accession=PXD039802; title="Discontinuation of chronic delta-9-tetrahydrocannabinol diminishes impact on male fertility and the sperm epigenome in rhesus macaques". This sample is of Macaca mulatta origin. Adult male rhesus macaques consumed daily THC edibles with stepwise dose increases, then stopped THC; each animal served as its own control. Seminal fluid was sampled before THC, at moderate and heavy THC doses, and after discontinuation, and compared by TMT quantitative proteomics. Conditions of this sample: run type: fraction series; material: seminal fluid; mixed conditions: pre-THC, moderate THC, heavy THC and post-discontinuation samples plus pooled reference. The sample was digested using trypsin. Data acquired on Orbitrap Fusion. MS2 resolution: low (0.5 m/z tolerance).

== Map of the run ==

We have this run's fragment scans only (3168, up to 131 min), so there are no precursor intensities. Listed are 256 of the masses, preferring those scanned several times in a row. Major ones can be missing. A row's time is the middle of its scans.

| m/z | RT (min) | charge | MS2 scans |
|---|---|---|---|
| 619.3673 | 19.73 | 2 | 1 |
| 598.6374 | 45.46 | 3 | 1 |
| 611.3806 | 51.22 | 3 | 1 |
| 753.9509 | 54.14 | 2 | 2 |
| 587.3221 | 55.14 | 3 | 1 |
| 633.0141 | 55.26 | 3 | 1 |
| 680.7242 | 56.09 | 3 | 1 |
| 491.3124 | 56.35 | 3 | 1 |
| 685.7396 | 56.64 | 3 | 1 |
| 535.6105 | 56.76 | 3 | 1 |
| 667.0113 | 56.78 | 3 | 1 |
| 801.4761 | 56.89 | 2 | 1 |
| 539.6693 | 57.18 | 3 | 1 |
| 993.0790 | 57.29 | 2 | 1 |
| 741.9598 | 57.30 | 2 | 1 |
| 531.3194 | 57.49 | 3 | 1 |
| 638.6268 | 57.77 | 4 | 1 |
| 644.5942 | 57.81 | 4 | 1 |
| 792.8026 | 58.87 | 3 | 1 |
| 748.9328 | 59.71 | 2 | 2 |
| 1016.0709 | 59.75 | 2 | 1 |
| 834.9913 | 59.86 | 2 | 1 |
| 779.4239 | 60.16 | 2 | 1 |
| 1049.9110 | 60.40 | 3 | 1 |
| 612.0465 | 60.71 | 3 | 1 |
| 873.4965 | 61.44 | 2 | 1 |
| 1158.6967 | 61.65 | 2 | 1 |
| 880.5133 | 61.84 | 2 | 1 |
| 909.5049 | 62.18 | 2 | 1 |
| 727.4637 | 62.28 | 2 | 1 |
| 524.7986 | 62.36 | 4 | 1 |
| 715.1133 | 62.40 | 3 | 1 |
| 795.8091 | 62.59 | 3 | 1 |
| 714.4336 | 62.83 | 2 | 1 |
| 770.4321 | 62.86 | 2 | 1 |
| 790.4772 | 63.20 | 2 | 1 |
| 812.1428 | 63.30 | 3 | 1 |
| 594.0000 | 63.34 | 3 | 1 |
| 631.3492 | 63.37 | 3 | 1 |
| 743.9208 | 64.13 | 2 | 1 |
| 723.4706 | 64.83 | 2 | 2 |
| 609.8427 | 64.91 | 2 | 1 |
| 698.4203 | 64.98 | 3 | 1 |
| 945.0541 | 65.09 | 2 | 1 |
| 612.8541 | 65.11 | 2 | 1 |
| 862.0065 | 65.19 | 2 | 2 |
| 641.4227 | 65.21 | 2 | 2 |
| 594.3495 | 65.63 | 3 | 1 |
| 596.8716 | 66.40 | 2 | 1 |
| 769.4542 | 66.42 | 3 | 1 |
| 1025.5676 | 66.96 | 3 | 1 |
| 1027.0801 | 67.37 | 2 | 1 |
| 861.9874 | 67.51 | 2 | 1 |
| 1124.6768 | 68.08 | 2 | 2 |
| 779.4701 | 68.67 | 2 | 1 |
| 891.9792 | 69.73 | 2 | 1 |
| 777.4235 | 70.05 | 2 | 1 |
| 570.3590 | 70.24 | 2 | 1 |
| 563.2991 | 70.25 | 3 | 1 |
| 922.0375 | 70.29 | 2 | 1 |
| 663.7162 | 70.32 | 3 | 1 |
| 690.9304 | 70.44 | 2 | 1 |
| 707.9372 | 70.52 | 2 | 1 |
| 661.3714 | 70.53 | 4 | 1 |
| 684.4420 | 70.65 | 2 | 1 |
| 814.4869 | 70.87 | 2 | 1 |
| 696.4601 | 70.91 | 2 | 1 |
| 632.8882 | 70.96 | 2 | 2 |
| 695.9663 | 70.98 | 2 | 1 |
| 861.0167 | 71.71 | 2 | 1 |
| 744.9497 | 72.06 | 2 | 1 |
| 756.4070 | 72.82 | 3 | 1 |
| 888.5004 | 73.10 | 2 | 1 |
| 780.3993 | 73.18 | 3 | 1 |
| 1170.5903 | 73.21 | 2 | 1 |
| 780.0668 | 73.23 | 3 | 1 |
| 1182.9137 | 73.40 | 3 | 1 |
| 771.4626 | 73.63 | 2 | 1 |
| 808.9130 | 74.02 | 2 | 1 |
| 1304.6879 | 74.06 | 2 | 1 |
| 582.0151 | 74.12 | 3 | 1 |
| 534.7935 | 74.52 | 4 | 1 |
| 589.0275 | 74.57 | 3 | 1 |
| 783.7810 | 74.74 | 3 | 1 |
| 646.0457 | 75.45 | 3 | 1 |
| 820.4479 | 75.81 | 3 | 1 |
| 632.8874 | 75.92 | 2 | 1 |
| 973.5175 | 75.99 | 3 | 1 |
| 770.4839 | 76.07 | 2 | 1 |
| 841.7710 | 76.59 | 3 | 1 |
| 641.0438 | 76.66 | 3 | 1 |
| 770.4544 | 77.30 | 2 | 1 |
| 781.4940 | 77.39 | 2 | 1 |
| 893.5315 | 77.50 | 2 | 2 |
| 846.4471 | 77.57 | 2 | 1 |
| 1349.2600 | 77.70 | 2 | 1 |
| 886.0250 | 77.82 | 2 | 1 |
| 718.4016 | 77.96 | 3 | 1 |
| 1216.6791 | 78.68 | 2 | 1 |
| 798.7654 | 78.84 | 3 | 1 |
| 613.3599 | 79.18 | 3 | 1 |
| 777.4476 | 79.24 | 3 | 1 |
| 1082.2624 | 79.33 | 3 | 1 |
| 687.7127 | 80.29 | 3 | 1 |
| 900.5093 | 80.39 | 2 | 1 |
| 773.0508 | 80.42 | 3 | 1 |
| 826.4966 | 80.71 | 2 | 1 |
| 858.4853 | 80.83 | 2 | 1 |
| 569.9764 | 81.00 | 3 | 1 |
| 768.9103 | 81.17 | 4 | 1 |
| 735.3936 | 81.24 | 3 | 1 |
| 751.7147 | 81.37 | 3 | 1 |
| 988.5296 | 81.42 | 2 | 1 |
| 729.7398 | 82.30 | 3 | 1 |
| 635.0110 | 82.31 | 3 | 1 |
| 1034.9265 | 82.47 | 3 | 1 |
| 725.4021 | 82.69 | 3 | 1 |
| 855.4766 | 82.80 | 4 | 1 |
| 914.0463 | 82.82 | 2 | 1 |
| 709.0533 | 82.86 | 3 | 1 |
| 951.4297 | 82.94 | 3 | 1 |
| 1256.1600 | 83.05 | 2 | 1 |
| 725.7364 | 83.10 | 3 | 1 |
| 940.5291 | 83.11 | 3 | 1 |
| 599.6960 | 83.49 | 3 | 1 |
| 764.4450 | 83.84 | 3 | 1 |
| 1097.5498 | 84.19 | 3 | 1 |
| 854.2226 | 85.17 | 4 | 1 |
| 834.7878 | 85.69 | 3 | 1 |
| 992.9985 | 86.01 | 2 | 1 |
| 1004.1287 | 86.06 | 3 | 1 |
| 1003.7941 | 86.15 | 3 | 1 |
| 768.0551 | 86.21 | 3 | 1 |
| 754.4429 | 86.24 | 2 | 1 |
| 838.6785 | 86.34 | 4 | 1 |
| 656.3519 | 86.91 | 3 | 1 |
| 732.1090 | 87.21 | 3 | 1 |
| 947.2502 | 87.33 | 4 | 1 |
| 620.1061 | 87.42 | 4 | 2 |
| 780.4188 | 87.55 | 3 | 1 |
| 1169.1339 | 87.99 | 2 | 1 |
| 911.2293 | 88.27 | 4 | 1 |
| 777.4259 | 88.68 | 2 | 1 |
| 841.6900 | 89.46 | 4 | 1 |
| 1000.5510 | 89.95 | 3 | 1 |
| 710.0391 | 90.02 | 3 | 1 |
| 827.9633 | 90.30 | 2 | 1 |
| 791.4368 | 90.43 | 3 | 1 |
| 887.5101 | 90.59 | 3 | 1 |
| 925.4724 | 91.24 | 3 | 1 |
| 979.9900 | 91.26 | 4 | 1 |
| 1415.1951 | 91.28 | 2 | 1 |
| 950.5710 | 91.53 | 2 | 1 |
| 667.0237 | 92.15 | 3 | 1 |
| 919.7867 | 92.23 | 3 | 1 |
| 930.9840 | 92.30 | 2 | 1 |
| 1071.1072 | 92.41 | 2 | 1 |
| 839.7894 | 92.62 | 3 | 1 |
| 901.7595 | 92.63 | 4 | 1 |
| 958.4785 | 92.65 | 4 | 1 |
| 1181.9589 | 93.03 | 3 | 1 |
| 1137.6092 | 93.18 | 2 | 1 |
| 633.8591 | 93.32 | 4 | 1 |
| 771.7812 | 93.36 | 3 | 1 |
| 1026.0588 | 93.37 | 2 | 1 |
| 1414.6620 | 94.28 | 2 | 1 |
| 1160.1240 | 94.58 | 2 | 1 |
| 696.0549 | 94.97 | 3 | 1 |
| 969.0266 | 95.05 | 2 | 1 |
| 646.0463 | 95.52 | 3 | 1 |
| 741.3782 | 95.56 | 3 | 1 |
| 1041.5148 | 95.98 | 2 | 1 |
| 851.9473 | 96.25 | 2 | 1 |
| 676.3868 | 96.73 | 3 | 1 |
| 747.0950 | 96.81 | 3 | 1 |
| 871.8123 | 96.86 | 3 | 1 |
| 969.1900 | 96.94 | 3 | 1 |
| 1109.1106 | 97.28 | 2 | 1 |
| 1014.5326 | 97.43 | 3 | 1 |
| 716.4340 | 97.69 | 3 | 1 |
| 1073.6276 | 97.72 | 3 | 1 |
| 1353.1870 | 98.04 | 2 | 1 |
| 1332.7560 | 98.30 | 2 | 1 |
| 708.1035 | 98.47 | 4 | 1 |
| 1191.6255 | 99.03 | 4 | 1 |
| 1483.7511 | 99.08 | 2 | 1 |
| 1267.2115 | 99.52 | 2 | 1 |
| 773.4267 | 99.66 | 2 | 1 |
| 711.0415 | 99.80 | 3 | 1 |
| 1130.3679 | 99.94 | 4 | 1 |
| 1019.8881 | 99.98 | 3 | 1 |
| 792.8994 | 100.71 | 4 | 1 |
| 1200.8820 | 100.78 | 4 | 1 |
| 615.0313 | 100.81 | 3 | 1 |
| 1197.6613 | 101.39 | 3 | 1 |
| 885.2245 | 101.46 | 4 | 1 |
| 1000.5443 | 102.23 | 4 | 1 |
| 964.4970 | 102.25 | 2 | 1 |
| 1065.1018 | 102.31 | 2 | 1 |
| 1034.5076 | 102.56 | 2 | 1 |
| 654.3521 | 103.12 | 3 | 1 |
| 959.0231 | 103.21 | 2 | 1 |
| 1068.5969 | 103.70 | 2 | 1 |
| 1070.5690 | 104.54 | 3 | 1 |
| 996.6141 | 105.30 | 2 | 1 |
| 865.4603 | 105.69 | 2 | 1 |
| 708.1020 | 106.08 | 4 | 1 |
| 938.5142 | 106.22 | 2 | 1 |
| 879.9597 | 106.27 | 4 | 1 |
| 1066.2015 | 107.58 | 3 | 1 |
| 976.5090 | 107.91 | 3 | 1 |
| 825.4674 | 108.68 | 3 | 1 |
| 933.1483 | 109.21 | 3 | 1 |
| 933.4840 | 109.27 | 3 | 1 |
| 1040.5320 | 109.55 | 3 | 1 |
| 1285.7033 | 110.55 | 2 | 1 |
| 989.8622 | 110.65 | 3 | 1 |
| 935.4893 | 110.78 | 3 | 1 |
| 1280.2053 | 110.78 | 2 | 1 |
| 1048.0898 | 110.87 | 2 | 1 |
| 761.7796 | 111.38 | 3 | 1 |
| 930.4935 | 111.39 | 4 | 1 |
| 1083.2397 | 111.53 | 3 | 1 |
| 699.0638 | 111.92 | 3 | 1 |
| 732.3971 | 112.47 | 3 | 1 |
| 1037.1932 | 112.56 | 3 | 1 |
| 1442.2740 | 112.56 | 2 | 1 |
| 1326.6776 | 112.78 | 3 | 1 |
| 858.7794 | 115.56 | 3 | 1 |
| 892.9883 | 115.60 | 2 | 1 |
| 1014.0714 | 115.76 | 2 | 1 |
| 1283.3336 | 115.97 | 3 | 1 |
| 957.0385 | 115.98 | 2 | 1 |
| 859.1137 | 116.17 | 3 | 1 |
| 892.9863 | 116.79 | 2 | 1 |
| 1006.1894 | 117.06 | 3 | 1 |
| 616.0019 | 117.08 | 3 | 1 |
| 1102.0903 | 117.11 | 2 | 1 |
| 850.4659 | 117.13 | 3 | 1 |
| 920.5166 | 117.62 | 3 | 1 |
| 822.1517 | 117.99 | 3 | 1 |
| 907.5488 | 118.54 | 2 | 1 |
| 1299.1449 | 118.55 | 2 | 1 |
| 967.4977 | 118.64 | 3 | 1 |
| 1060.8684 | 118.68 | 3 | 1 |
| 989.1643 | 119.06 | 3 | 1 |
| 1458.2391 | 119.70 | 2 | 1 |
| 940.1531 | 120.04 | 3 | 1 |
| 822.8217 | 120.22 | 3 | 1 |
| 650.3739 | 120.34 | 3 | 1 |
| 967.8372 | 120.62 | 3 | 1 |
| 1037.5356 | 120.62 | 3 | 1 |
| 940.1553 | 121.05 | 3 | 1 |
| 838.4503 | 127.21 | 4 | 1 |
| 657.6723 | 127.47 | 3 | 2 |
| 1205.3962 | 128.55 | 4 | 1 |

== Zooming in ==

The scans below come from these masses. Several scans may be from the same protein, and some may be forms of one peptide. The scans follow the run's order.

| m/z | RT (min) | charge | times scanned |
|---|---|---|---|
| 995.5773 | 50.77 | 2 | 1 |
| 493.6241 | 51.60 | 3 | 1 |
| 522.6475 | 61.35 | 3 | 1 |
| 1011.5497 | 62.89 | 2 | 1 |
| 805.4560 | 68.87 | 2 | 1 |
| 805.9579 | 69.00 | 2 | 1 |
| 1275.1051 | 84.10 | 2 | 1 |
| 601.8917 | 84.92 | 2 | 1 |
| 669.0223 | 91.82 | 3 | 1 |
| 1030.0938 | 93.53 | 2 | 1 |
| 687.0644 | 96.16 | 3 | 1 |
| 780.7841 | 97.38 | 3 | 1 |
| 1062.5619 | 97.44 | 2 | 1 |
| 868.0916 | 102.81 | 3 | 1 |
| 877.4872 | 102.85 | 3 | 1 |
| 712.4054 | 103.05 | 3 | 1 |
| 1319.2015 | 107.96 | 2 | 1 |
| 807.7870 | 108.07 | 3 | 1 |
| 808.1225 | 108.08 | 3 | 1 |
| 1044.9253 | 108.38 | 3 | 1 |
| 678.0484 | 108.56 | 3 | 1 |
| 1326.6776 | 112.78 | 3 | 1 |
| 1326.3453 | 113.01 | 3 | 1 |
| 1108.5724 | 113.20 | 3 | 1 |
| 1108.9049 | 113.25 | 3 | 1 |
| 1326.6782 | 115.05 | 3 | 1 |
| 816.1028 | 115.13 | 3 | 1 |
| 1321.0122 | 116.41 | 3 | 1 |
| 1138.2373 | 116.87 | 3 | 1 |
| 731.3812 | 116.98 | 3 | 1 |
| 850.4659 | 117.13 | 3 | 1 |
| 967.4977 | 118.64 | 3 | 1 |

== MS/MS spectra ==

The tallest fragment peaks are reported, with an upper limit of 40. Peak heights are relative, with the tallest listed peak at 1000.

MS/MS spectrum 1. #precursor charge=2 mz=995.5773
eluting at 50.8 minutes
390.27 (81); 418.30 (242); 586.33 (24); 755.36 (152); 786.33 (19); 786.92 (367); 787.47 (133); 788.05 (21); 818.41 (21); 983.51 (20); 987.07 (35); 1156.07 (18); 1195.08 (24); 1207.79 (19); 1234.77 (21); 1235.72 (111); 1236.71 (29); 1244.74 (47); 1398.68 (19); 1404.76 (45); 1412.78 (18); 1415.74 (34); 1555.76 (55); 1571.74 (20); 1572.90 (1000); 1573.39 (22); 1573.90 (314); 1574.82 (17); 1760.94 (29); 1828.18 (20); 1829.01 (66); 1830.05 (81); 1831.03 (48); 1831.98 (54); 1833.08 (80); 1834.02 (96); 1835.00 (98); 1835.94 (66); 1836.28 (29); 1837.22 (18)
Proposed sequence: [TMTpro]-IPAC[Carbamidomethyl]GK[TMTpro]PQQLNR
Assignment confidence: 0.85
Not ruled out: none
Annotation:
390.27: a1
418.30: b1
586.33: b3
755.36: y6
786.92: y11^2
1235.72: b6
1236.71: b6 M+1
1244.74: y8
1404.76: y9
1555.76: y11-NH3
1571.74: b9-NH3
1572.90: y11

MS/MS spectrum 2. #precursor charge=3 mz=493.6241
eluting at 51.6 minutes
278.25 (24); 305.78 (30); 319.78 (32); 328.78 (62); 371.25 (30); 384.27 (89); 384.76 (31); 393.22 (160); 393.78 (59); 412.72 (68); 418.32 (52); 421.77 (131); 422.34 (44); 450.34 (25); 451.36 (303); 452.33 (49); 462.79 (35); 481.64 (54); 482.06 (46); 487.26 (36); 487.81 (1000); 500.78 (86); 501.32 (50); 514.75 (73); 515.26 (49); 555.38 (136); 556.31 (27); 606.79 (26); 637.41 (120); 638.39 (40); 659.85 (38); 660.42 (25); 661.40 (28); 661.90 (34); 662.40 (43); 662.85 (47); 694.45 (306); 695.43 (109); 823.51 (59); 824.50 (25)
Proposed sequence: [TMTpro]-IHTEGWK[TMTpro]
Assignment confidence: 0.99
Not ruled out: none
Annotation:
278.25: b2^2
328.78: b3^2
384.27: b4-H2O^2
393.22: b4^2
418.32: b1
421.77: b5^2
451.36: y1
452.33: y1 M+1
462.79: y5^2
487.81: p-H2O^3
514.75: b6^2
555.38: b2
556.31: b2 M+1
637.41: y2
694.45: y3
695.43: y3 M+1
823.51: y4

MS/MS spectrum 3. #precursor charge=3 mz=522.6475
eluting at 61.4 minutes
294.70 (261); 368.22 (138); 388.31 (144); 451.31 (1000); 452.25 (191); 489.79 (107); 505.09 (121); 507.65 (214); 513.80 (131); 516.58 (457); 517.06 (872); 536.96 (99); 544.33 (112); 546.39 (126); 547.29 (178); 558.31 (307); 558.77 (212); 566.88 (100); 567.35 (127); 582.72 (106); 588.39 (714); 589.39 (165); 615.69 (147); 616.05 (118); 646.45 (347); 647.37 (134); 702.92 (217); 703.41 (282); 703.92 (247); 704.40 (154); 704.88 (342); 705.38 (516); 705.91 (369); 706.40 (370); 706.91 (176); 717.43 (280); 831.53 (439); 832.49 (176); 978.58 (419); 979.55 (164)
Proposed sequence: [TMTpro]-ELVANFHK[TMTpro]
Assignment confidence: 0.99
Not ruled out: none
Annotation:
294.70: y2^2
368.22: y3^2
451.31: y1
452.25: y1 M+1
489.79: b6^2
516.58: p-H2O^3
547.29: b2
558.31: b7^2
566.88: y7^2
588.39: y2
589.39: y2 M+1
646.45: b3
647.37: b3 M+1
717.43: b4
831.53: b5
832.49: b5 M+1
978.58: b6
979.55: b6 M+1

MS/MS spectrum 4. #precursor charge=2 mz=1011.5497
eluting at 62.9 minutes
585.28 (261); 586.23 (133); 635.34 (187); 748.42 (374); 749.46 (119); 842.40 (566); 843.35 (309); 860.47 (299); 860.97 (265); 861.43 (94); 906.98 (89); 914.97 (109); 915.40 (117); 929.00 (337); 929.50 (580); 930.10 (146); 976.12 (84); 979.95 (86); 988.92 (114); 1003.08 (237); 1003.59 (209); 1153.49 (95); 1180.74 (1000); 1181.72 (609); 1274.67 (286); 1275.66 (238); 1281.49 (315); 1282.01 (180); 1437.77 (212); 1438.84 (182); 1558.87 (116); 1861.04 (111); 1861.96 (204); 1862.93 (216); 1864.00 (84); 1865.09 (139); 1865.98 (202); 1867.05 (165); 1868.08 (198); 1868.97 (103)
Proposed sequence: [TMTpro]-C[Carbamidomethyl]GLIK[TMTpro]PC[Carbamidomethyl]PANHF
Assignment confidence: 0.99
Not ruled out: none
Annotation:
585.28: y5
586.23: y5 M+1
635.34: b3
748.42: b4
749.46: b4 M+1
842.40: y7
843.35: y7 M+1
860.47: b10^2
929.50: b11^2
1180.74: b5
1181.72: b5 M+1
1274.67: y8
1275.66: y8 M+1
1437.77: b7
1438.84: b7 M+1

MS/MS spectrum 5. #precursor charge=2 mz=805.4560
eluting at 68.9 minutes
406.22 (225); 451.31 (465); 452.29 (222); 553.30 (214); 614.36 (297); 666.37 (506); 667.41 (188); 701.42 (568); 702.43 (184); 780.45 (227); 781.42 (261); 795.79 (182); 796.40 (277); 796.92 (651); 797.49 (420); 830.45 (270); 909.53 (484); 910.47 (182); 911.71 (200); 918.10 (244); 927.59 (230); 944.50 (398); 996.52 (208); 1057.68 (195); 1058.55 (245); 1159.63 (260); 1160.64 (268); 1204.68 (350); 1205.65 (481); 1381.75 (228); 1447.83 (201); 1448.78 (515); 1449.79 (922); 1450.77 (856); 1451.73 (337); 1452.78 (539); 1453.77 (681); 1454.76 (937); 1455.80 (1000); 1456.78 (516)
Proposed sequence: [TMTpro]-TFLNESYK[TMTpro]
Assignment confidence: 0.99
Not ruled out: none
Annotation:
406.22: b1
451.31: y1
553.30: b2
614.36: y2
666.37: b3
667.41: b3 M+1
701.42: y3
702.43: y3 M+1
780.45: b4
796.92: p-H2O^2
830.45: y4
909.53: b5
910.47: b5 M+1
944.50: y5
996.52: b6
1057.68: y6
1159.63: b7
1204.68: y7

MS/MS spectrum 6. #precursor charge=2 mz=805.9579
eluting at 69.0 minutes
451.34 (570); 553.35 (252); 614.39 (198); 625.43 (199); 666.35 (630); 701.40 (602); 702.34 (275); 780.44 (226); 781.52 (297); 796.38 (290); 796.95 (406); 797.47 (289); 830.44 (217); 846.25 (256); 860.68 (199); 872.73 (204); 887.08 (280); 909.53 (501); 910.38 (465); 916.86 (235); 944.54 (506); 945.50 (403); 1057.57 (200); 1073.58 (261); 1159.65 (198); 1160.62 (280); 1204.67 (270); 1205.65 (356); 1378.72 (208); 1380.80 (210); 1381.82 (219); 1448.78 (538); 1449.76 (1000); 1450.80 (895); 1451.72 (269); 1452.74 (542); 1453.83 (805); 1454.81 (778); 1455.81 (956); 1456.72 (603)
Proposed sequence: [TMTpro]-TFLNESYK[TMTpro] picked at isotope +1
Assignment confidence: 0.99
Not ruled out: none
Annotation:
451.34: y1
553.35: b2
614.39: y2
666.35: b3
701.40: y3
702.34: y3 M+1
780.44: b4
796.95: p-H2O^2
830.44: y4
909.53: b5
944.54: y5
1057.57: y6
1159.65: b7
1204.67: y7

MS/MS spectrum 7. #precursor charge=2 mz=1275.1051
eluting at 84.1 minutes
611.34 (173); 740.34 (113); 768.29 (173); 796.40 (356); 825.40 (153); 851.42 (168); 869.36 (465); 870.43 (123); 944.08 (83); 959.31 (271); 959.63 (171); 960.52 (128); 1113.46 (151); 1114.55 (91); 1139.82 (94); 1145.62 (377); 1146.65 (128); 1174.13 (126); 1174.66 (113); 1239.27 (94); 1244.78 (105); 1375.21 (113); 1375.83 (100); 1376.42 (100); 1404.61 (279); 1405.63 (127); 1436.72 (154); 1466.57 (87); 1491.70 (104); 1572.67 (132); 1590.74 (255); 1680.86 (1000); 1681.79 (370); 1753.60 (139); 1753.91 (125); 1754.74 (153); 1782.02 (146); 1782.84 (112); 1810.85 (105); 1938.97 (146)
Proposed sequence: [TMTpro]-DC[Carbamidomethyl]GMTPFYQSVYGQC[Carbamidomethyl]K[TMTpro]
Assignment confidence: 0.99
Not ruled out: none
Annotation:
611.34: y2
740.34: a4
768.29: b4
796.40: y4
851.42: b5-H2O
869.36: b5
870.43: b5 M+1
959.63: y5
960.52: y5 M+1
1113.46: b7
1114.55: b7 M+1
1145.62: y7
1146.65: y7 M+1
1404.61: b9
1405.63: b9 M+1
1436.72: y9
1491.70: b10
1572.67: b11-H2O
1590.74: b11
1680.86: y11
1681.79: y11 M+1
1753.91: b12
1754.74: b12 M+1
1782.02: y12
1782.84: y12 M+1
1810.85: b13
1938.97: b14

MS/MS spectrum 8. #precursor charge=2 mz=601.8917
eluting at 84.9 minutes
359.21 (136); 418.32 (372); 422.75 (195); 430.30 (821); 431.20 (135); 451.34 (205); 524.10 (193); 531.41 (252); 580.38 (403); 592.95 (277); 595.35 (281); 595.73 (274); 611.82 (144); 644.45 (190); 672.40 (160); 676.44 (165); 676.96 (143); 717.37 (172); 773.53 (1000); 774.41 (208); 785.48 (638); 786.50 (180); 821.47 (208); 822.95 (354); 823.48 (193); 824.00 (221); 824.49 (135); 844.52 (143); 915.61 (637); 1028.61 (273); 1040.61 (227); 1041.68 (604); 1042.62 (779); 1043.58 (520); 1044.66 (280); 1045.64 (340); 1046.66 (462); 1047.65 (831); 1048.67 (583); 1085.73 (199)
Proposed sequence: [TMTpro]-ILLEAAIR
Assignment confidence: 0.99
Not ruled out: none
Annotation:
359.21: y3
418.32: b1
430.30: y4
431.20: y4 M+1
531.41: b2
592.95: p-H2O^2
644.45: b3
672.40: y6
773.53: b4
774.41: b4 M+1
785.48: y7
786.50: y7 M+1
844.52: b5
915.61: b6
1028.61: b7

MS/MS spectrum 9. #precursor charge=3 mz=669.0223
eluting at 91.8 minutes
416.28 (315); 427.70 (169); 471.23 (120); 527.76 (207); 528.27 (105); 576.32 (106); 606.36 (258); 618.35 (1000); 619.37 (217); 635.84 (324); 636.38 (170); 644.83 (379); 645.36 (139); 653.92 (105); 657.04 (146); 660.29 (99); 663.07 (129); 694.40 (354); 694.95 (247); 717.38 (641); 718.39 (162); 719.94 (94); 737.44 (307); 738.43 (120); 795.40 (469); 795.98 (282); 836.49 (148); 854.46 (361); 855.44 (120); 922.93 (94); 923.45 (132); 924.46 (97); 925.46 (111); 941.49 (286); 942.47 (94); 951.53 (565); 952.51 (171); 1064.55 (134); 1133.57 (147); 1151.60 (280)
Proposed sequence: [TMTpro]-LGMMVDLSHVSDAVAR
Assignment confidence: 0.99
Not ruled out: none
Annotation:
416.28: y4
427.70: y8^2
471.23: y9^2
527.76: y10^2
576.32: b8^2 or y11-H2O^2
606.36: b3
618.35: y6
619.37: y6 M+1
635.84: b9-H2O^2
644.83: b9^2
663.07: p-H2O^3
694.40: b10^2
717.38: y7
718.39: y7 M+1
737.44: b4
738.43: b4 M+1
795.40: b12^2
836.49: b5
854.46: y8
855.44: y8 M+1
923.45: y9-H2O or a6
941.49: y9
942.47: y9 M+1
951.53: b6
952.51: b6 M+1
1064.55: b7
1133.57: b8-H2O
1151.60: b8

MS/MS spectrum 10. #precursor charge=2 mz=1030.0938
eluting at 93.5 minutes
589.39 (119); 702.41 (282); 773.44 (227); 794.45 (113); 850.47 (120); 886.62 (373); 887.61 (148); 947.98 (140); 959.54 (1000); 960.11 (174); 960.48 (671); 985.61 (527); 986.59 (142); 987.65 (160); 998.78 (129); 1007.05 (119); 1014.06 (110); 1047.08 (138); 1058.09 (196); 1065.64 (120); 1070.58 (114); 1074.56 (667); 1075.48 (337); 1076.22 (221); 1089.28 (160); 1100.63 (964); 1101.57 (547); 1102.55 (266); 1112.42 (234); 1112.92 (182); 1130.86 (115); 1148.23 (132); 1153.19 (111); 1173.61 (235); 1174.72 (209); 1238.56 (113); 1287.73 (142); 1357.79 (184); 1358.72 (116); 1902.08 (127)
Proposed sequence: [TMTpro]-GLNIALVN[Deamidated]GTTGAVLGQR
Assignment confidence: 0.85
Not ruled out: none
Annotation:
589.39: b3
702.41: b4
773.44: b5
886.62: b6
887.61: b6 M+1
959.54: y10
985.61: b7
986.59: b7 M+1
1074.56: y11
1075.48: y11 M+1
1100.63: b8
1101.57: b8 M+1
1173.61: y12
1174.72: y12 M+1
1357.79: y14
1358.72: y14 M+1

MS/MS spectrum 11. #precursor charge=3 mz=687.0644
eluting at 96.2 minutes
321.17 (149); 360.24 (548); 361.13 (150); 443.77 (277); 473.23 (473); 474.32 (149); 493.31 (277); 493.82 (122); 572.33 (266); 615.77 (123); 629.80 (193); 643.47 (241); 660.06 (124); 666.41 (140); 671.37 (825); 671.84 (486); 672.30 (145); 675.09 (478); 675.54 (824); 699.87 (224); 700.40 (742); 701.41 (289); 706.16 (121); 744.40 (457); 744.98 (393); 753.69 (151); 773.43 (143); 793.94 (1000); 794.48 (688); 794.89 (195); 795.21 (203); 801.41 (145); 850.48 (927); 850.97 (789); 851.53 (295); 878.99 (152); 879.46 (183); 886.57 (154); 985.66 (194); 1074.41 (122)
Proposed sequence: [TMTpro]-GLNIALVN[Deamidated]GTTGAVLGQR
Assignment confidence: 0.40
Not ruled out: none
Annotation:
360.24: y3
361.13: y3 M+1
473.23: y4
474.32: y4 M+1
493.31: b7^2
572.33: y5
629.80: b10^2
643.47: y6
671.37: b11-H2O^2
699.87: b12-H2O^2
700.40: y7
701.41: y7 M+1
744.40: b13^2
773.43: b5
793.94: b14^2
801.41: y8
850.48: b15^2
879.46: b16^2
886.57: b6
985.66: b7
1074.41: y11

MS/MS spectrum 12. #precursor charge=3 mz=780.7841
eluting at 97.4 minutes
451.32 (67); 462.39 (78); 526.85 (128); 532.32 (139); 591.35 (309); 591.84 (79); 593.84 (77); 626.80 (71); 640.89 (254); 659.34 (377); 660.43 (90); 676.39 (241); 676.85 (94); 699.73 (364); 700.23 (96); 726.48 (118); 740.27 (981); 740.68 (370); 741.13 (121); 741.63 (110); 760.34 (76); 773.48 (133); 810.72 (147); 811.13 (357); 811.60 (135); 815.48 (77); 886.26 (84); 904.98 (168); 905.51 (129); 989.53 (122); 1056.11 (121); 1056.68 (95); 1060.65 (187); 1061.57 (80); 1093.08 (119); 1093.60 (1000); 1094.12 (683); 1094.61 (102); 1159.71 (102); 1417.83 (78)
Proposed sequence: [TMTpro]-K[TMTpro]SVEEVASEIQPFLR
Assignment confidence: 0.99
Not ruled out: none
Annotation:
462.39: b3^2
526.85: b4^2
532.32: y4
591.35: b5^2
640.89: b6^2
676.39: b7^2
773.48: y6
904.98: b11^2
989.53: y8
1060.65: y9
1061.57: y9 M+1
1159.71: y10
1417.83: y12

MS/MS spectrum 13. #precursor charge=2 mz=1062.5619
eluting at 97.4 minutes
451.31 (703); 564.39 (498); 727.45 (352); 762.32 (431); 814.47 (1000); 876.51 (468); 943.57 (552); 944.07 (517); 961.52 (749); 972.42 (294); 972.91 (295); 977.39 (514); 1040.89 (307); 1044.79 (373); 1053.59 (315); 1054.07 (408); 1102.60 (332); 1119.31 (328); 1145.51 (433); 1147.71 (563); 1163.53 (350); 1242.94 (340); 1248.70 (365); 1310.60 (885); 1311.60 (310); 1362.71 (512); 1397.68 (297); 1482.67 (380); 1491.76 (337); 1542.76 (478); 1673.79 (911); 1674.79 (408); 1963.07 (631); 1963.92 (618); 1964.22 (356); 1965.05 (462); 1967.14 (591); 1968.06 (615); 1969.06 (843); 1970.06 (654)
Proposed sequence: [TMTpro]-AQEENTWFSYLK[TMTpro]
Assignment confidence: 0.99
Not ruled out: none
Annotation:
451.31: y1
564.39: y2
727.45: y3
762.32: b4
814.47: y4
876.51: b5
961.52: y5
977.39: b6
1053.59: p-H2O^2
1145.51: b7-H2O
1147.71: y6
1163.53: b7
1248.70: y7
1310.60: b8
1311.60: b8 M+1
1362.71: y8
1397.68: b9
1491.76: y9
1673.79: b11
1674.79: b11 M+1

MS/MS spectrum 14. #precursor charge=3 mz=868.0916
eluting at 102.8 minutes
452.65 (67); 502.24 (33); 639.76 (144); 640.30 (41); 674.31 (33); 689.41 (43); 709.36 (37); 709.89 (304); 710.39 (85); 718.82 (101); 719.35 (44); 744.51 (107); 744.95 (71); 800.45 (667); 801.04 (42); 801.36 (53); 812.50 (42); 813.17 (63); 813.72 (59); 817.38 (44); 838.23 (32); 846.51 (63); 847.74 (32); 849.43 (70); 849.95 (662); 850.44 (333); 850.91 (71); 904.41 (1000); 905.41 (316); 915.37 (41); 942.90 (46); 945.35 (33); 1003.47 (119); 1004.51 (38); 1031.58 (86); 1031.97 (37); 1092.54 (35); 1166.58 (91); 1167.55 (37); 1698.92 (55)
Proposed sequence: [TMTpro]-DGLVGAQFWSAYVPC[Carbamidomethyl]QTQDR
Assignment confidence: 0.90
Not ruled out: none
Annotation:
452.65: y7^2
639.76: b9^2
674.31: b10-H2O^2
689.41: b4
709.89: b11-H2O^2
718.82: b11^2
800.45: b12^2
817.38: b6
849.95: b13^2
904.41: y7
905.41: y7 M+1
1003.47: y8
1004.51: y8 M+1
1166.58: y9
1167.55: y9 M+1
1698.92: b13

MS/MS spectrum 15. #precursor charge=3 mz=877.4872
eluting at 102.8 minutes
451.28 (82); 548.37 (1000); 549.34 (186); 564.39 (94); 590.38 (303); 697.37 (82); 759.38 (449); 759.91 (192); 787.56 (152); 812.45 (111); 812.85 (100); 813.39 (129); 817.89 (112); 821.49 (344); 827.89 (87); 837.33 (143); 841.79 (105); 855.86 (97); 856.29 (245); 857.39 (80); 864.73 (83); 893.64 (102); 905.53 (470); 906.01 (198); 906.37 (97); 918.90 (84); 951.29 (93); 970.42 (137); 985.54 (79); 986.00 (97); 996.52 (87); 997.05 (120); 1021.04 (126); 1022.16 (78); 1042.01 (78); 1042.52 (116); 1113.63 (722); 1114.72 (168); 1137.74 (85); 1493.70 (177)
Proposed sequence: [TMTpro]-WVPETPVPGSDLQVC[Carbamidomethyl]LPK[TMTpro]
Assignment confidence: 0.90
Not ruled out: none
Annotation:
451.28: y1
548.37: y2
549.34: y2 M+1
590.38: b2
759.38: y11^2
821.49: y4
856.29: b13^2
905.53: b14^2
986.00: b15^2
996.52: b6-H2O
1021.04: y16^2
1042.52: b16^2
1113.63: b7
1114.72: b7 M+1

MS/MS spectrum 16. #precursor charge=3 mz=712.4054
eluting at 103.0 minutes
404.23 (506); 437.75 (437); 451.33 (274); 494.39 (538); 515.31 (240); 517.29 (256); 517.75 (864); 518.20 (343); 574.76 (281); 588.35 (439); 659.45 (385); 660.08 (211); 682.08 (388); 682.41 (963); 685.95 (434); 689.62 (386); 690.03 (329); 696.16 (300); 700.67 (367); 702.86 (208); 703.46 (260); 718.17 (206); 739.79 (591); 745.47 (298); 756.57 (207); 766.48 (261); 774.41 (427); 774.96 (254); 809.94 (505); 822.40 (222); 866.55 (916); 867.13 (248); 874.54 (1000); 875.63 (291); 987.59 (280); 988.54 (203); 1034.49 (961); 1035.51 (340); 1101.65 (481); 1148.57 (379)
Proposed sequence: [TMTpro]-LLTIEINPDYAAITQR
Assignment confidence: 0.99
Not ruled out: none
Annotation:
404.23: y3
517.29: y4
517.75: y9^2
574.76: y10^2
588.35: y5
659.45: y6
696.16: y12^2
745.47: b4
774.41: b11^2
809.94: b12^2
822.40: y7
866.55: b13^2
874.54: b5
875.63: b5 M+1
987.59: b6
988.54: b6 M+1
1034.49: y9
1035.51: y9 M+1
1101.65: b7
1148.57: y10

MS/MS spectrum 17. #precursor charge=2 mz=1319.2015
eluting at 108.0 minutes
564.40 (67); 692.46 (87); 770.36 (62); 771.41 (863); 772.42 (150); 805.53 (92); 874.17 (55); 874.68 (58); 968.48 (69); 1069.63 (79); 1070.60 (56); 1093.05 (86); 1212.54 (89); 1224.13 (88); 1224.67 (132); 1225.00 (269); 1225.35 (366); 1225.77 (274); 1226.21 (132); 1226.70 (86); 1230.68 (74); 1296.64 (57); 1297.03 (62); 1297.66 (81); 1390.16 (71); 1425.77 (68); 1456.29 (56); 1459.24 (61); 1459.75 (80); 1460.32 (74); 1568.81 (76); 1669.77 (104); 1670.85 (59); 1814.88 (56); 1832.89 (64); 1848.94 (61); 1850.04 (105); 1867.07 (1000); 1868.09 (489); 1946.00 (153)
Proposed sequence: [TMTpro]-GFFDPNTEENLTYLQLK[TMTpro]
Assignment confidence: 0.99
Not ruled out: none
Annotation:
564.40: y2
692.46: y3
771.41: b4
772.42: b4 M+1
805.53: y4
968.48: y5
1069.63: y6
1070.60: y6 M+1
1212.54: b8
1296.64: y8
1425.77: y9
1568.81: b11
1669.77: b12
1670.85: b12 M+1
1814.88: b13-H2O
1832.89: b13
1848.94: y13-H2O
1850.04: y13-NH3
1867.07: y13
1868.09: y13 M+1
1946.00: b14

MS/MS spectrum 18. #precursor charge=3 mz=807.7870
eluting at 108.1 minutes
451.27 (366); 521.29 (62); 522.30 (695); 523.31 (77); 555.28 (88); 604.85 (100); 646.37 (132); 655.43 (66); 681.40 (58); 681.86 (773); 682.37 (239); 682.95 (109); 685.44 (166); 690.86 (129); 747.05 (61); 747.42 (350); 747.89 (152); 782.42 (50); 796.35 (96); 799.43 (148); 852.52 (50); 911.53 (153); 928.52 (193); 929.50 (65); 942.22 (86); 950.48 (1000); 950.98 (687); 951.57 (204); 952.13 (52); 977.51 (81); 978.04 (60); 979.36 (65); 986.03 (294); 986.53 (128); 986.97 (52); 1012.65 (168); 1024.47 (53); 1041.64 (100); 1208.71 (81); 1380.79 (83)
Proposed sequence: [TMTpro]-TFLSVQEVTAIENYAK[TMTpro]
Assignment confidence: 0.99
Not ruled out: none
Annotation:
451.27: y1
521.29: y6^2
522.30: y2
523.31: y2 M+1
555.28: b7^2
604.85: b8^2
646.37: b9-H2O^2
655.43: b9^2
681.86: b10-H2O^2
685.44: y3
690.86: b10^2
747.42: b11^2
782.42: y4-NH3
799.43: y4
852.52: b5
911.53: y5-NH3
928.52: y5
929.50: y5 M+1
950.48: b14^2
977.51: b15-H2O^2 or b15-NH3^2
986.03: b15^2
1041.64: y6
1208.71: b8
1380.79: b10

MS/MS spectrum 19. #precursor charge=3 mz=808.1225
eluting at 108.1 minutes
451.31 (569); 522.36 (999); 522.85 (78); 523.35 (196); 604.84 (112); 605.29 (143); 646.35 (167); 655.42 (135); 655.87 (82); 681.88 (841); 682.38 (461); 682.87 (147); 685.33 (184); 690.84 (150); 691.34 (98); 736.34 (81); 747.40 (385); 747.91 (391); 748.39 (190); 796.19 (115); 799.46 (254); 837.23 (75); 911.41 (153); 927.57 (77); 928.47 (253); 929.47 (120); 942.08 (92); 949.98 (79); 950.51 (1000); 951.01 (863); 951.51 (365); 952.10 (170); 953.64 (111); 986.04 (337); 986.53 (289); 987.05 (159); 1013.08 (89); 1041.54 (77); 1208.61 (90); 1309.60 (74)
Proposed sequence: [TMTpro]-TFLSVQEVTAIENYAK[TMTpro] picked at isotope +1
Assignment confidence: 0.99
Not ruled out: none
Annotation:
451.31: y1
522.36: y2
605.29: b8^2
646.35: b9-H2O^2
655.42: b9^2
681.88: b10-H2O^2
685.33: y3
690.84: b10^2
747.91: b11^2
799.46: y4
911.41: y5-NH3
928.47: y5
929.47: y5 M+1
950.51: b14^2
986.04: b15^2
1041.54: y6
1208.61: b8
1309.60: b9

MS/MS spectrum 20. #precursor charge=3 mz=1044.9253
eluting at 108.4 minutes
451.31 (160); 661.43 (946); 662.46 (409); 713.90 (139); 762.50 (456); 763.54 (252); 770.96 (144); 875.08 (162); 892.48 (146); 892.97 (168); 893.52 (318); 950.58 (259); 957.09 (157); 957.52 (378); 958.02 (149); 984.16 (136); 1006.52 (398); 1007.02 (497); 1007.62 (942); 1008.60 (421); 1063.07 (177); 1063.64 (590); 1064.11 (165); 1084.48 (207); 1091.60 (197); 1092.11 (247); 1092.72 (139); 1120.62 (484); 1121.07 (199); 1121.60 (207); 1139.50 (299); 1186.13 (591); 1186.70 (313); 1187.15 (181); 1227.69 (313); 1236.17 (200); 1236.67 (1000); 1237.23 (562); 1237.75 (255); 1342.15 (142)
Proposed sequence: [TMTpro]-RPNVVLLLTDDQDEVLGGMTPLK[TMTpro] picked at isotope +1
Assignment confidence: 0.40
Not ruled out: [TMTpro]-RPN[Deamidated]VVLLLTDDQDEVLGGMTPLK[TMTpro] [0.30]; [TMTpro]-RPNVVLLLTDDQ[Deamidated]DEVLGGMTPLK[TMTpro] [0.10]
Annotation (first sequence):
451.31: y1
661.43: y3
662.46: y3 M+1
713.90: b10^2
762.50: y4
763.54: y4 M+1
770.96: b11^2
892.97: b13^2
893.52: y5
950.58: y6
957.52: b14^2
1007.02: b15^2
1007.62: y7
1008.60: y7 M+1
1063.07: b16^2
1091.60: b17^2
1120.62: y8
1186.13: b19^2
1236.17: b20^2

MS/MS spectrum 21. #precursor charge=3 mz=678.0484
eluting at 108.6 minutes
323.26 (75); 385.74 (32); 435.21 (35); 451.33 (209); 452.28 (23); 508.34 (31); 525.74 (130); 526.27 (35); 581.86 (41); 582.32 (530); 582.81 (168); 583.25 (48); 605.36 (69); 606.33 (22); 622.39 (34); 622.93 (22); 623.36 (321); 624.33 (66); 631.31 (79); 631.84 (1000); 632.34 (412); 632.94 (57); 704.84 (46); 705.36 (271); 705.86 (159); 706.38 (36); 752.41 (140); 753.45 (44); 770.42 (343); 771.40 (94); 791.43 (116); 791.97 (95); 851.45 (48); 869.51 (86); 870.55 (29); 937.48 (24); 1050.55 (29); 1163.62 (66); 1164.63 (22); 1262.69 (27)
Proposed sequence: [TMTpro]-GMELSDLIVFN[Deamidated]GK[TMTpro]
Assignment confidence: 0.98
Not ruled out: none
Annotation:
385.74: y4^2
435.21: y5^2
451.33: y1
452.28: y1 M+1
508.34: y2
525.74: b7^2
582.32: b8^2
605.36: y3-H2O
622.39: b3
622.93: b9-H2O^2
623.36: y3
624.33: y3 M+1
631.84: b9^2
705.36: b10^2
752.41: y4-H2O
770.42: y4
771.40: y4 M+1
791.43: b12^2
851.45: y5-H2O
869.51: y5
870.55: y5 M+1
937.48: b6
1050.55: b7
1163.62: b8
1164.63: b8 M+1
1262.69: b9

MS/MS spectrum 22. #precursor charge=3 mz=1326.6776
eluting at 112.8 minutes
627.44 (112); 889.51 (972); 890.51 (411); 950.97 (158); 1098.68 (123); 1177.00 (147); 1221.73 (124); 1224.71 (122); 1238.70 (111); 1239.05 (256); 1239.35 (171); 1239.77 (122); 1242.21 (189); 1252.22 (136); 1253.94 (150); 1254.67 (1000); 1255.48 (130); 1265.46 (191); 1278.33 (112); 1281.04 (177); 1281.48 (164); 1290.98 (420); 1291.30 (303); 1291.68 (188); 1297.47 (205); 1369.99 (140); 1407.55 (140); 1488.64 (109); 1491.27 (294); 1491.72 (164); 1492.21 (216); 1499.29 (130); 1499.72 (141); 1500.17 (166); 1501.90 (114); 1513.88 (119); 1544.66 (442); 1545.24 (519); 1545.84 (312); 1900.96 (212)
Proposed sequence: [TMTpro]-NSPDTNK[TMTpro]YEGWPELLEM[Oxidation]EGC[Carbamidomethyl]LPPK[TMTpro]PF picked at isotope +1
Assignment confidence: 0.55
Not ruled out: none
Annotation:
889.51: y5
890.51: y5 M+1
950.97: b11^2
1177.00: b15^2
1239.05: b24^3
1488.64: b20^2
1513.88: y20-H2O^2
1545.24: b21^2
1900.96: b11

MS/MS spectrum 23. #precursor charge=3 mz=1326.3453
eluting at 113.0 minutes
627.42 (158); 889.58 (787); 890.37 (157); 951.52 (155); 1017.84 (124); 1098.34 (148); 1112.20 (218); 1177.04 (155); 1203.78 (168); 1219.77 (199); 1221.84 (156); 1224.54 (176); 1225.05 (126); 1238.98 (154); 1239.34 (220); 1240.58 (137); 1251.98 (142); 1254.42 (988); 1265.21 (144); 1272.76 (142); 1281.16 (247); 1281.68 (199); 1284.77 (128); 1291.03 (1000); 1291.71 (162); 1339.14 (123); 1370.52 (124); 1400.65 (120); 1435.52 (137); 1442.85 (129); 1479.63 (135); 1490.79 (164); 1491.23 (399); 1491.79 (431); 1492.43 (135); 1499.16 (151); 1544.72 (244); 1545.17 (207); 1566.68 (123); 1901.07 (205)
Proposed sequence: [TMTpro]-NSPDTNK[TMTpro]YEGWPELLEM[Oxidation]EGC[Carbamidomethyl]LPPK[TMTpro]PF
Assignment confidence: 0.60
Not ruled out: none
Annotation:
889.58: y5
1177.04: b15^2
1219.77: y8
1225.05: y18^2
1239.34: b24^3
1544.72: b21^2
1901.07: b11

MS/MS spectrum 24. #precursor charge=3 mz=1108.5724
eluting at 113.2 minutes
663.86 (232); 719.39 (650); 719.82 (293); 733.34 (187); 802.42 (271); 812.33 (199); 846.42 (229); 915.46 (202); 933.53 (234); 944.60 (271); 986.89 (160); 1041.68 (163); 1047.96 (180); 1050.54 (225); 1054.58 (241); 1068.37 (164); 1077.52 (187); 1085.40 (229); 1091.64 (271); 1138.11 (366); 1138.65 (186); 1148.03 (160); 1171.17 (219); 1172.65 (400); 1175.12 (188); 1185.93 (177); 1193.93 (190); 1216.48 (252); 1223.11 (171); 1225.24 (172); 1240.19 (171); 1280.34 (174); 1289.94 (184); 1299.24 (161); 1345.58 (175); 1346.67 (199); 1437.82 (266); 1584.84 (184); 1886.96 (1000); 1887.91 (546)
Proposed sequence: [TMTpro]-IVDAVIQEHQPSMLLELGAYC[Carbamidomethyl]GYSAVR
Assignment confidence: 0.90
Not ruled out: none
Annotation:
719.39: b10^2
802.42: b5
812.33: y7
915.46: b6
933.53: b14^2
1054.58: b16^2
1085.40: y10-H2O
1172.65: b8
1175.12: b19^2
1216.48: y11
1345.58: y12
1346.67: y24^2
1437.82: b10
1886.96: y17
1887.91: y17 M+1

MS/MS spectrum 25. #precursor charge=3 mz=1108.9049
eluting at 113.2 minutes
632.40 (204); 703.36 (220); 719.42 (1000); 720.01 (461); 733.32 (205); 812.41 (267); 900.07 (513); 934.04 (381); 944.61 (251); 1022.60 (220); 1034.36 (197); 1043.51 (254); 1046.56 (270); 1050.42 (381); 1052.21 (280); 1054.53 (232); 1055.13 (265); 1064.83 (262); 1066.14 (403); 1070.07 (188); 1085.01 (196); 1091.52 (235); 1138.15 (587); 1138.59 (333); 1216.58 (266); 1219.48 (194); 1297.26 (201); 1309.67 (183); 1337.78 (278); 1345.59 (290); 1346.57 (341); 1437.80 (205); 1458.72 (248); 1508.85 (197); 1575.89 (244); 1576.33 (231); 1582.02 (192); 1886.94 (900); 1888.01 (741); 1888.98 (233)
Proposed sequence: [TMTpro]-IVDAVIQEHQPSMLLELGAYC[Carbamidomethyl]GYSAVR picked at isotope +1
Assignment confidence: 0.70
Not ruled out: [TMTpro]-IVDAVIQEHQ[Deamidated]PSMLLELGAYC[Carbamidomethyl]GYSAVR [0.10]
A deamidated peptide is hard to tell from a heavier isotope of the unmodified one.
Annotation (first sequence):
632.40: b3
703.36: b4
719.42: b10^2
812.41: y7
1046.56: y9
1054.53: b16^2
1216.58: y11
1309.67: b9
1337.78: y24-H2O^2
1345.59: y12
1346.57: y24^2
1437.80: b10
1458.72: y13
1886.94: y17
1888.01: y17 M+1

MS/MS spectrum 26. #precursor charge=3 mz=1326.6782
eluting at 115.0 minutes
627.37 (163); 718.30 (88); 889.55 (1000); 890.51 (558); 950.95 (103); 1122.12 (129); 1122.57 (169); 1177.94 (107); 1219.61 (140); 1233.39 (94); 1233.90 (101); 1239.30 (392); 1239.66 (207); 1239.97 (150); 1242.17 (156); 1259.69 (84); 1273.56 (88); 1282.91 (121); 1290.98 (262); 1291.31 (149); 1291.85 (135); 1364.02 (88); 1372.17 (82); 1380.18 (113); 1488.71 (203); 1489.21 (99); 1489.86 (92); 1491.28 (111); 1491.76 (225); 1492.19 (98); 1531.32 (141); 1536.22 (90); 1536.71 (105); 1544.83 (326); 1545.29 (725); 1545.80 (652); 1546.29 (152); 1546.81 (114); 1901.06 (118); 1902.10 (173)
Proposed sequence: [TMTpro]-NSPDTN[Deamidated]K[TMTpro]YEGWPELLEM[Oxidation]EGC[Carbamidomethyl]LPPK[TMTpro]PF
Assignment confidence: 0.35
Not ruled out: [TMTpro]-N[Deamidated]SPDTNK[TMTpro]YEGWPELLEM[Oxidation]EGC[Carbamidomethyl]LPPK[TMTpro]PF [0.10]; [TMTpro]-NSPDTNK[TMTpro]YEGWPELLEM[Oxidation]EGC[Carbamidomethyl]LPPK[TMTpro]PF picked at isotope +1 [0.10]
Annotation (first sequence):
718.30: b4
889.55: y5
890.51: y5 M+1
1177.94: b15^2
1219.61: y8
1233.39: b16-H2O^2 or b24-H2O^3
1239.30: b24^3
1242.17: b16^2
1380.18: b18^2
1488.71: b20^2
1536.22: b21-H2O^2
1545.29: b21^2
1902.10: b11

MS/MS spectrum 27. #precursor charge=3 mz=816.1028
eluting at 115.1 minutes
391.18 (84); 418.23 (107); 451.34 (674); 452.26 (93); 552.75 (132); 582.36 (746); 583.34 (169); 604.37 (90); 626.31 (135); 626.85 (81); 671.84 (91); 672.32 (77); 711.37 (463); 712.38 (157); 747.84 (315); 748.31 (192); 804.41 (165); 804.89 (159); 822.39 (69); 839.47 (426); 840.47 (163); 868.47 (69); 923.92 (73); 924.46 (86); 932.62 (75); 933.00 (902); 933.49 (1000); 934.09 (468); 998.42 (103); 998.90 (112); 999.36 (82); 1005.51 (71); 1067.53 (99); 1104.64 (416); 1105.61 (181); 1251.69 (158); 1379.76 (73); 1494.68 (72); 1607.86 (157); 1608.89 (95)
Proposed sequence: [TMTpro]-LWGTQDVFQDIQEMK[TMTpro]
Assignment confidence: 0.99
Not ruled out: none
Annotation:
418.23: b1
451.34: y1
452.26: y1 M+1
552.75: b7^2
582.36: y2
583.34: y2 M+1
604.37: b2
626.31: b8^2
671.84: y8^2
711.37: y3
712.38: y3 M+1
747.84: b10^2
804.41: b11^2
822.39: y4-NH3
839.47: y4
840.47: y4 M+1
868.47: b12^2
923.92: b13-H2O^2
933.00: b13^2
998.90: b14^2
1005.51: b6
1067.53: y6
1104.64: b7
1105.61: b7 M+1
1251.69: b8
1379.76: b9
1494.68: b10
1607.86: b11
1608.89: b11 M+1

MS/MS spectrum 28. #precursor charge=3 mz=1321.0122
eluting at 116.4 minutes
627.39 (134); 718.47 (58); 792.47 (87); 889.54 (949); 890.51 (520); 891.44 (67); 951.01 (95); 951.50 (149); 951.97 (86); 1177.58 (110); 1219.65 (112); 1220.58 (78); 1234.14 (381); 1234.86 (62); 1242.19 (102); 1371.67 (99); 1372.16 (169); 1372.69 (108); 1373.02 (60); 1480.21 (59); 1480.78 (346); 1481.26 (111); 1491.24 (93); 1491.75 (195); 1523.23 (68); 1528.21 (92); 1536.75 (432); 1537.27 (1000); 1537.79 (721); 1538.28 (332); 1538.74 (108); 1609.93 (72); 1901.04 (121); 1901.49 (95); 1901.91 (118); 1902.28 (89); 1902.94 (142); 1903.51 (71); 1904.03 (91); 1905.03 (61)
Proposed sequence: [TMTpro]-NSPDTNK[TMTpro]YEGWPELLEMEGC[Carbamidomethyl]LPPK[TMTpro]PF
Assignment confidence: 0.90
Not ruled out: none
Annotation:
718.47: b4
792.47: y4
889.54: y5
890.51: y5 M+1
951.01: b11^2
1177.58: b15^2
1219.65: y8
1220.58: y8 M+1
1372.16: b18^2
1480.21: b20^2
1528.21: b21-NH3^2 or b21-H2O^2
1536.75: b21^2
1901.04: b11

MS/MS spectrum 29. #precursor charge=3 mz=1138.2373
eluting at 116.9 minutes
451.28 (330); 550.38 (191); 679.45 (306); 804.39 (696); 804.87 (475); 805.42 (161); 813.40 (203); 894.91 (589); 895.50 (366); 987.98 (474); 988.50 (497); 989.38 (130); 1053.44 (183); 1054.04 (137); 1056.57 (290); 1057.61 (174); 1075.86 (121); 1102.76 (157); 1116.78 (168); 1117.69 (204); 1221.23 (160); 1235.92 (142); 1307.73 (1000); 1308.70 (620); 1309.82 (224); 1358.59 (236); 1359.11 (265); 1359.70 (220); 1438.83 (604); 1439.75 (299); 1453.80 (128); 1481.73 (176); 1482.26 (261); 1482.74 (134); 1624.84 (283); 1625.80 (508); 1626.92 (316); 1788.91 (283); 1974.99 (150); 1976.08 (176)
Proposed sequence: [TMTpro]-DLRLC[Carbamidomethyl]HAHMTC[Carbamidomethyl]HC[Carbamidomethyl]GEEAM[Oxidation]K[TMTpro]K[TMTpro]
Assignment confidence: 0.60
Not ruled out: none
Annotation:
451.28: y1
550.38: b6^2
987.98: y11^2
1053.44: y12^2
1307.73: b8
1308.70: b8 M+1
1438.83: b9
1439.75: b9 M+1
1481.73: b19^2
1974.99: y11
1976.08: y11 M+1

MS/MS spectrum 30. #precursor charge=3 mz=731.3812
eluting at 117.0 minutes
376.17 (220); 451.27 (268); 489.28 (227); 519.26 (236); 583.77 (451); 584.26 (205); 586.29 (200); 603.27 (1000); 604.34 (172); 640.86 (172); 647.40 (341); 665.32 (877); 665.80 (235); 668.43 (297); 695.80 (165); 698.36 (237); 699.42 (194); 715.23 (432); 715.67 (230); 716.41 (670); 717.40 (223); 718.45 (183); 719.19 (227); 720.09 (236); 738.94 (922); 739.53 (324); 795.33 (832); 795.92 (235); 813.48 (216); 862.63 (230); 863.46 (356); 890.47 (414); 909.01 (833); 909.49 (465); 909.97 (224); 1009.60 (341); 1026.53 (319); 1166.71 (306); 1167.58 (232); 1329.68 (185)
Proposed sequence: [TMTpro]-QTIAGDFEYFLNLNSR
Assignment confidence: 0.99
Not ruled out: none
Annotation:
376.17: y3
489.28: y4
519.26: b7^2
583.77: b8^2
586.29: y5-NH3
603.27: y5
604.34: y5 M+1
647.40: b3
665.32: b9^2
698.36: y6-H2O
716.41: y6
717.40: y6 M+1
738.94: b10^2
795.33: b11^2
863.46: y7
890.47: b6
909.01: b13^2
1009.60: b15^2
1026.53: y8
1166.71: b8
1167.58: b8 M+1
1329.68: b9

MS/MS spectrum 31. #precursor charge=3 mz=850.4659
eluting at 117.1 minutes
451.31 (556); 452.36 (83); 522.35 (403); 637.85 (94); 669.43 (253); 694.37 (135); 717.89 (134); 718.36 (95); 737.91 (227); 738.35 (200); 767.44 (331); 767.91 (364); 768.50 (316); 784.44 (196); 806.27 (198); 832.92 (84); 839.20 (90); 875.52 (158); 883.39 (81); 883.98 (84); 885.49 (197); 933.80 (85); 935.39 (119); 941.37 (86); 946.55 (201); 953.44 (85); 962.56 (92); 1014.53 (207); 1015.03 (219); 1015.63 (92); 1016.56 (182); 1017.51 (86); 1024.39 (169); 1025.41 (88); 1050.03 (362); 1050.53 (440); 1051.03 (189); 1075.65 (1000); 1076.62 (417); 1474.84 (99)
Proposed sequence: [TMTpro]-SLVASLAEPDFVMTDFAK[TMTpro]
Assignment confidence: 0.99
Not ruled out: none
Annotation:
451.31: y1
452.36: y1 M+1
522.35: y2
669.43: y3
717.89: b11^2
737.91: y10^2
767.91: b12^2
784.44: y4
832.92: b13^2
875.52: b6
883.39: b14^2
885.49: y5
941.37: b15^2
946.55: b7
1016.56: y6
1017.51: y6 M+1
1050.53: b17^2
1075.65: b8
1076.62: b8 M+1
1474.84: y10

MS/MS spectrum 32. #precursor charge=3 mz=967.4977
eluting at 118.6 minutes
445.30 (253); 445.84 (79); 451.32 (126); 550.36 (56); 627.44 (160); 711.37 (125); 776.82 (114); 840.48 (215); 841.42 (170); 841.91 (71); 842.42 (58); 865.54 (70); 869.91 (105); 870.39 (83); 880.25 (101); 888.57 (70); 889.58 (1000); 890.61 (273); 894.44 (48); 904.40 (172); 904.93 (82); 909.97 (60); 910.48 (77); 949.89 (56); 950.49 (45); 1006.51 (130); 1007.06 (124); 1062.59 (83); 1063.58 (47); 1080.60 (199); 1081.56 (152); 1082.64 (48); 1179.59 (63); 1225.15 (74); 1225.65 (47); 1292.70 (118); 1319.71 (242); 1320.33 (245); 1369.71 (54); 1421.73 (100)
Relative to scan 28, the neutral mass is about 1060.54 Da lighter. The peaks in common include scan 28's y5. Moved by the same mass, divided by the ion's charge: that scan's b11 to 840.48 (b4 here), b20^2 to 949.89 (b13^2 here), b21^2 to 1006.51 (b14^2 here).
Proposed sequence: [TMTpro]-YEGWPELLEMEGC[Carbamidomethyl]LPPK[TMTpro]PF
Assignment confidence: 0.90
Not ruled out: none
Annotation:
445.30: y5^2
711.37: b9^2
776.82: b10^2
840.48: b4
869.91: b12^2
889.58: y5
890.61: y5 M+1
949.89: b13^2
1006.51: b14^2
1179.59: b7
1292.70: b8
1319.71: b17^2
1421.73: b9

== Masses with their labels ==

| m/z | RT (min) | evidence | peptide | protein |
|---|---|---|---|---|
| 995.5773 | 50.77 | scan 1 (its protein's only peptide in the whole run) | [TMTpro]-IPAC[Carbamidomethyl]GK[TMTpro]PQQLNR | PRSS22 (rests on one peptide) |
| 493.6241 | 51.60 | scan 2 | [TMTpro]-IHTEGWK[TMTpro] | PATE4 |
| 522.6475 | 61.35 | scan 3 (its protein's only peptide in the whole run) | [TMTpro]-ELVANFHK[TMTpro] | B4GALT4 (rests on one peptide) |
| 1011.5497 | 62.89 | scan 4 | [TMTpro]-C[Carbamidomethyl]GLIK[TMTpro]PC[Carbamidomethyl]PANHF | FAM3D |
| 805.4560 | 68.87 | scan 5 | [TMTpro]-TFLNESYK[TMTpro] | ACP3 |
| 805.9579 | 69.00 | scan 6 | [TMTpro]-TFLNESYK[TMTpro] picked at isotope +1 | ACP3 |
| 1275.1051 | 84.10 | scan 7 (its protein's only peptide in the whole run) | [TMTpro]-DC[Carbamidomethyl]GMTPFYQSVYGQC[Carbamidomethyl]K[TMTpro] | FETUB (rests on one peptide) |
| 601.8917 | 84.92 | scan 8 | [TMTpro]-ILLEAAIR | Cytoplasmic aconitate hydratase (G7NFP3) |
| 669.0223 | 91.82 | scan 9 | [TMTpro]-LGMMVDLSHVSDAVAR | Dipeptidase (A0A8J8XBJ6) |
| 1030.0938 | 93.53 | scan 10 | [TMTpro]-GLNIALVN[Deamidated]GTTGAVLGQR | FAM3D |
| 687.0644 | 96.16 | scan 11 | [TMTpro]-GLNIALVN[Deamidated]GTTGAVLGQR (only a guess) | FAM3D, if the peptide is right |
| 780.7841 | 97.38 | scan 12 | [TMTpro]-K[TMTpro]SVEEVASEIQPFLR | DSP |
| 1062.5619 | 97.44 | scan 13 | [TMTpro]-AQEENTWFSYLK[TMTpro] | CANT1 |
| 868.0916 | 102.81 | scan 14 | [TMTpro]-DGLVGAQFWSAYVPC[Carbamidomethyl]QTQDR | Dipeptidase (A0A8J8XBJ6) |
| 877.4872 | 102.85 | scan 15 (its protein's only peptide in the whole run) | [TMTpro]-WVPETPVPGSDLQVC[Carbamidomethyl]LPK[TMTpro] | GPC3 (rests on one peptide) |
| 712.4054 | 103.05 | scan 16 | [TMTpro]-LLTIEINPDYAAITQR | COMT |
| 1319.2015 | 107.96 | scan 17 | [TMTpro]-GFFDPNTEENLTYLQLK[TMTpro] | DSP |
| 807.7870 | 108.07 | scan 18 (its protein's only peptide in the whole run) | [TMTpro]-TFLSVQEVTAIENYAK[TMTpro] | Cystatin-11 (A0A8J8XBF5) (rests on one peptide) |
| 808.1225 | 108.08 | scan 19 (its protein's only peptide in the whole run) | [TMTpro]-TFLSVQEVTAIENYAK[TMTpro] picked at isotope +1 | Cystatin-11 (A0A8J8XBF5) (rests on one peptide) |
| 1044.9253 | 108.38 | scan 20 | [TMTpro]-RPNVVLLLTDDQDEVLGGMTPLK[TMTpro] picked at isotope +1 (only a guess) | GNS, if the peptide is right |
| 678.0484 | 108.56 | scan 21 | [TMTpro]-GMELSDLIVFN[Deamidated]GK[TMTpro] | CANT1 |
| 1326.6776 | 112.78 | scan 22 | [TMTpro]-NSPDTNK[TMTpro]YEGWPELLEM[Oxidation]EGC[Carbamidomethyl]LPPK[TMTpro]PF picked at isotope +1 (uncertain) | FAM3D, if the peptide is right |
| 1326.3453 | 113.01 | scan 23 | [TMTpro]-NSPDTNK[TMTpro]YEGWPELLEM[Oxidation]EGC[Carbamidomethyl]LPPK[TMTpro]PF (uncertain) | FAM3D, if the peptide is right |
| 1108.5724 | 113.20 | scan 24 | [TMTpro]-IVDAVIQEHQPSMLLELGAYC[Carbamidomethyl]GYSAVR | COMT |
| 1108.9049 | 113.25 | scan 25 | [TMTpro]-IVDAVIQEHQPSMLLELGAYC[Carbamidomethyl]GYSAVR picked at isotope +1 (uncertain) | COMT, if the peptide is right |
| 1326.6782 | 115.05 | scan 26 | [TMTpro]-NSPDTN[Deamidated]K[TMTpro]YEGWPELLEM[Oxidation]EGC[Carbamidomethyl]LPPK[TMTpro]PF (only a guess) | FAM3D, if the peptide is right |
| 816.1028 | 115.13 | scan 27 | [TMTpro]-LWGTQDVFQDIQEMK[TMTpro] | Solute carrier family 2, facilitated glucose transporter member 3 (F7GR02) |
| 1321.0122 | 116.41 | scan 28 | [TMTpro]-NSPDTNK[TMTpro]YEGWPELLEMEGC[Carbamidomethyl]LPPK[TMTpro]PF | FAM3D |
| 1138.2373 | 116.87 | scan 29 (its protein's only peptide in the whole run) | [TMTpro]-DLRLC[Carbamidomethyl]HAHMTC[Carbamidomethyl]HC[Carbamidomethyl]GEEAM[Oxidation]K[TMTpro]K[TMTpro] (uncertain) | IL20, if the peptide is right (rests on one peptide) |
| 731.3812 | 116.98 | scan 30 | [TMTpro]-QTIAGDFEYFLNLNSR | CUL3 |
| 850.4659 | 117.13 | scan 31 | [TMTpro]-SLVASLAEPDFVMTDFAK[TMTpro] | UBA1 |
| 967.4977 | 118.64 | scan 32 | [TMTpro]-YEGWPELLEMEGC[Carbamidomethyl]LPPK[TMTpro]PF | FAM3D |

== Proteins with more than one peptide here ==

- Scans 4, 10, 28 and 32: 4 peptides of FAM3 metabolism regulating signaling molecule D (FAM3D, A0A5F7ZB60). These scans cover residues 59-70, 104-121 and 203-228 of its 228 residues. Scans 11, 22, 23 and 26 may belong here too.
- Scans 9 and 14: 2 peptides of Dipeptidase (EGK_12917, A0A8J8XBJ6). These scans cover residues 128-147 and 257-272 of its 490 residues.
- Scans 12 and 17: 2 peptides of Desmoplakin (DSP, I0FGG7). These scans cover residues 1999-2013 and 2414-2430 of its 2871 residues.
- Scans 13 and 21: 2 peptides of Soluble calcium-activated nucleotidase 1 (CANT1, A0A5F8ACC7). These scans cover residues 168-179 and 213-225 of its 450 residues.
- Scans 16 and 24: 2 peptides of catechol O-methyltransferase (COMT, A0A5F7ZLM3). These scans cover residues 204-230 and 241-256 of its 376 residues. Scan 25 may belong here too.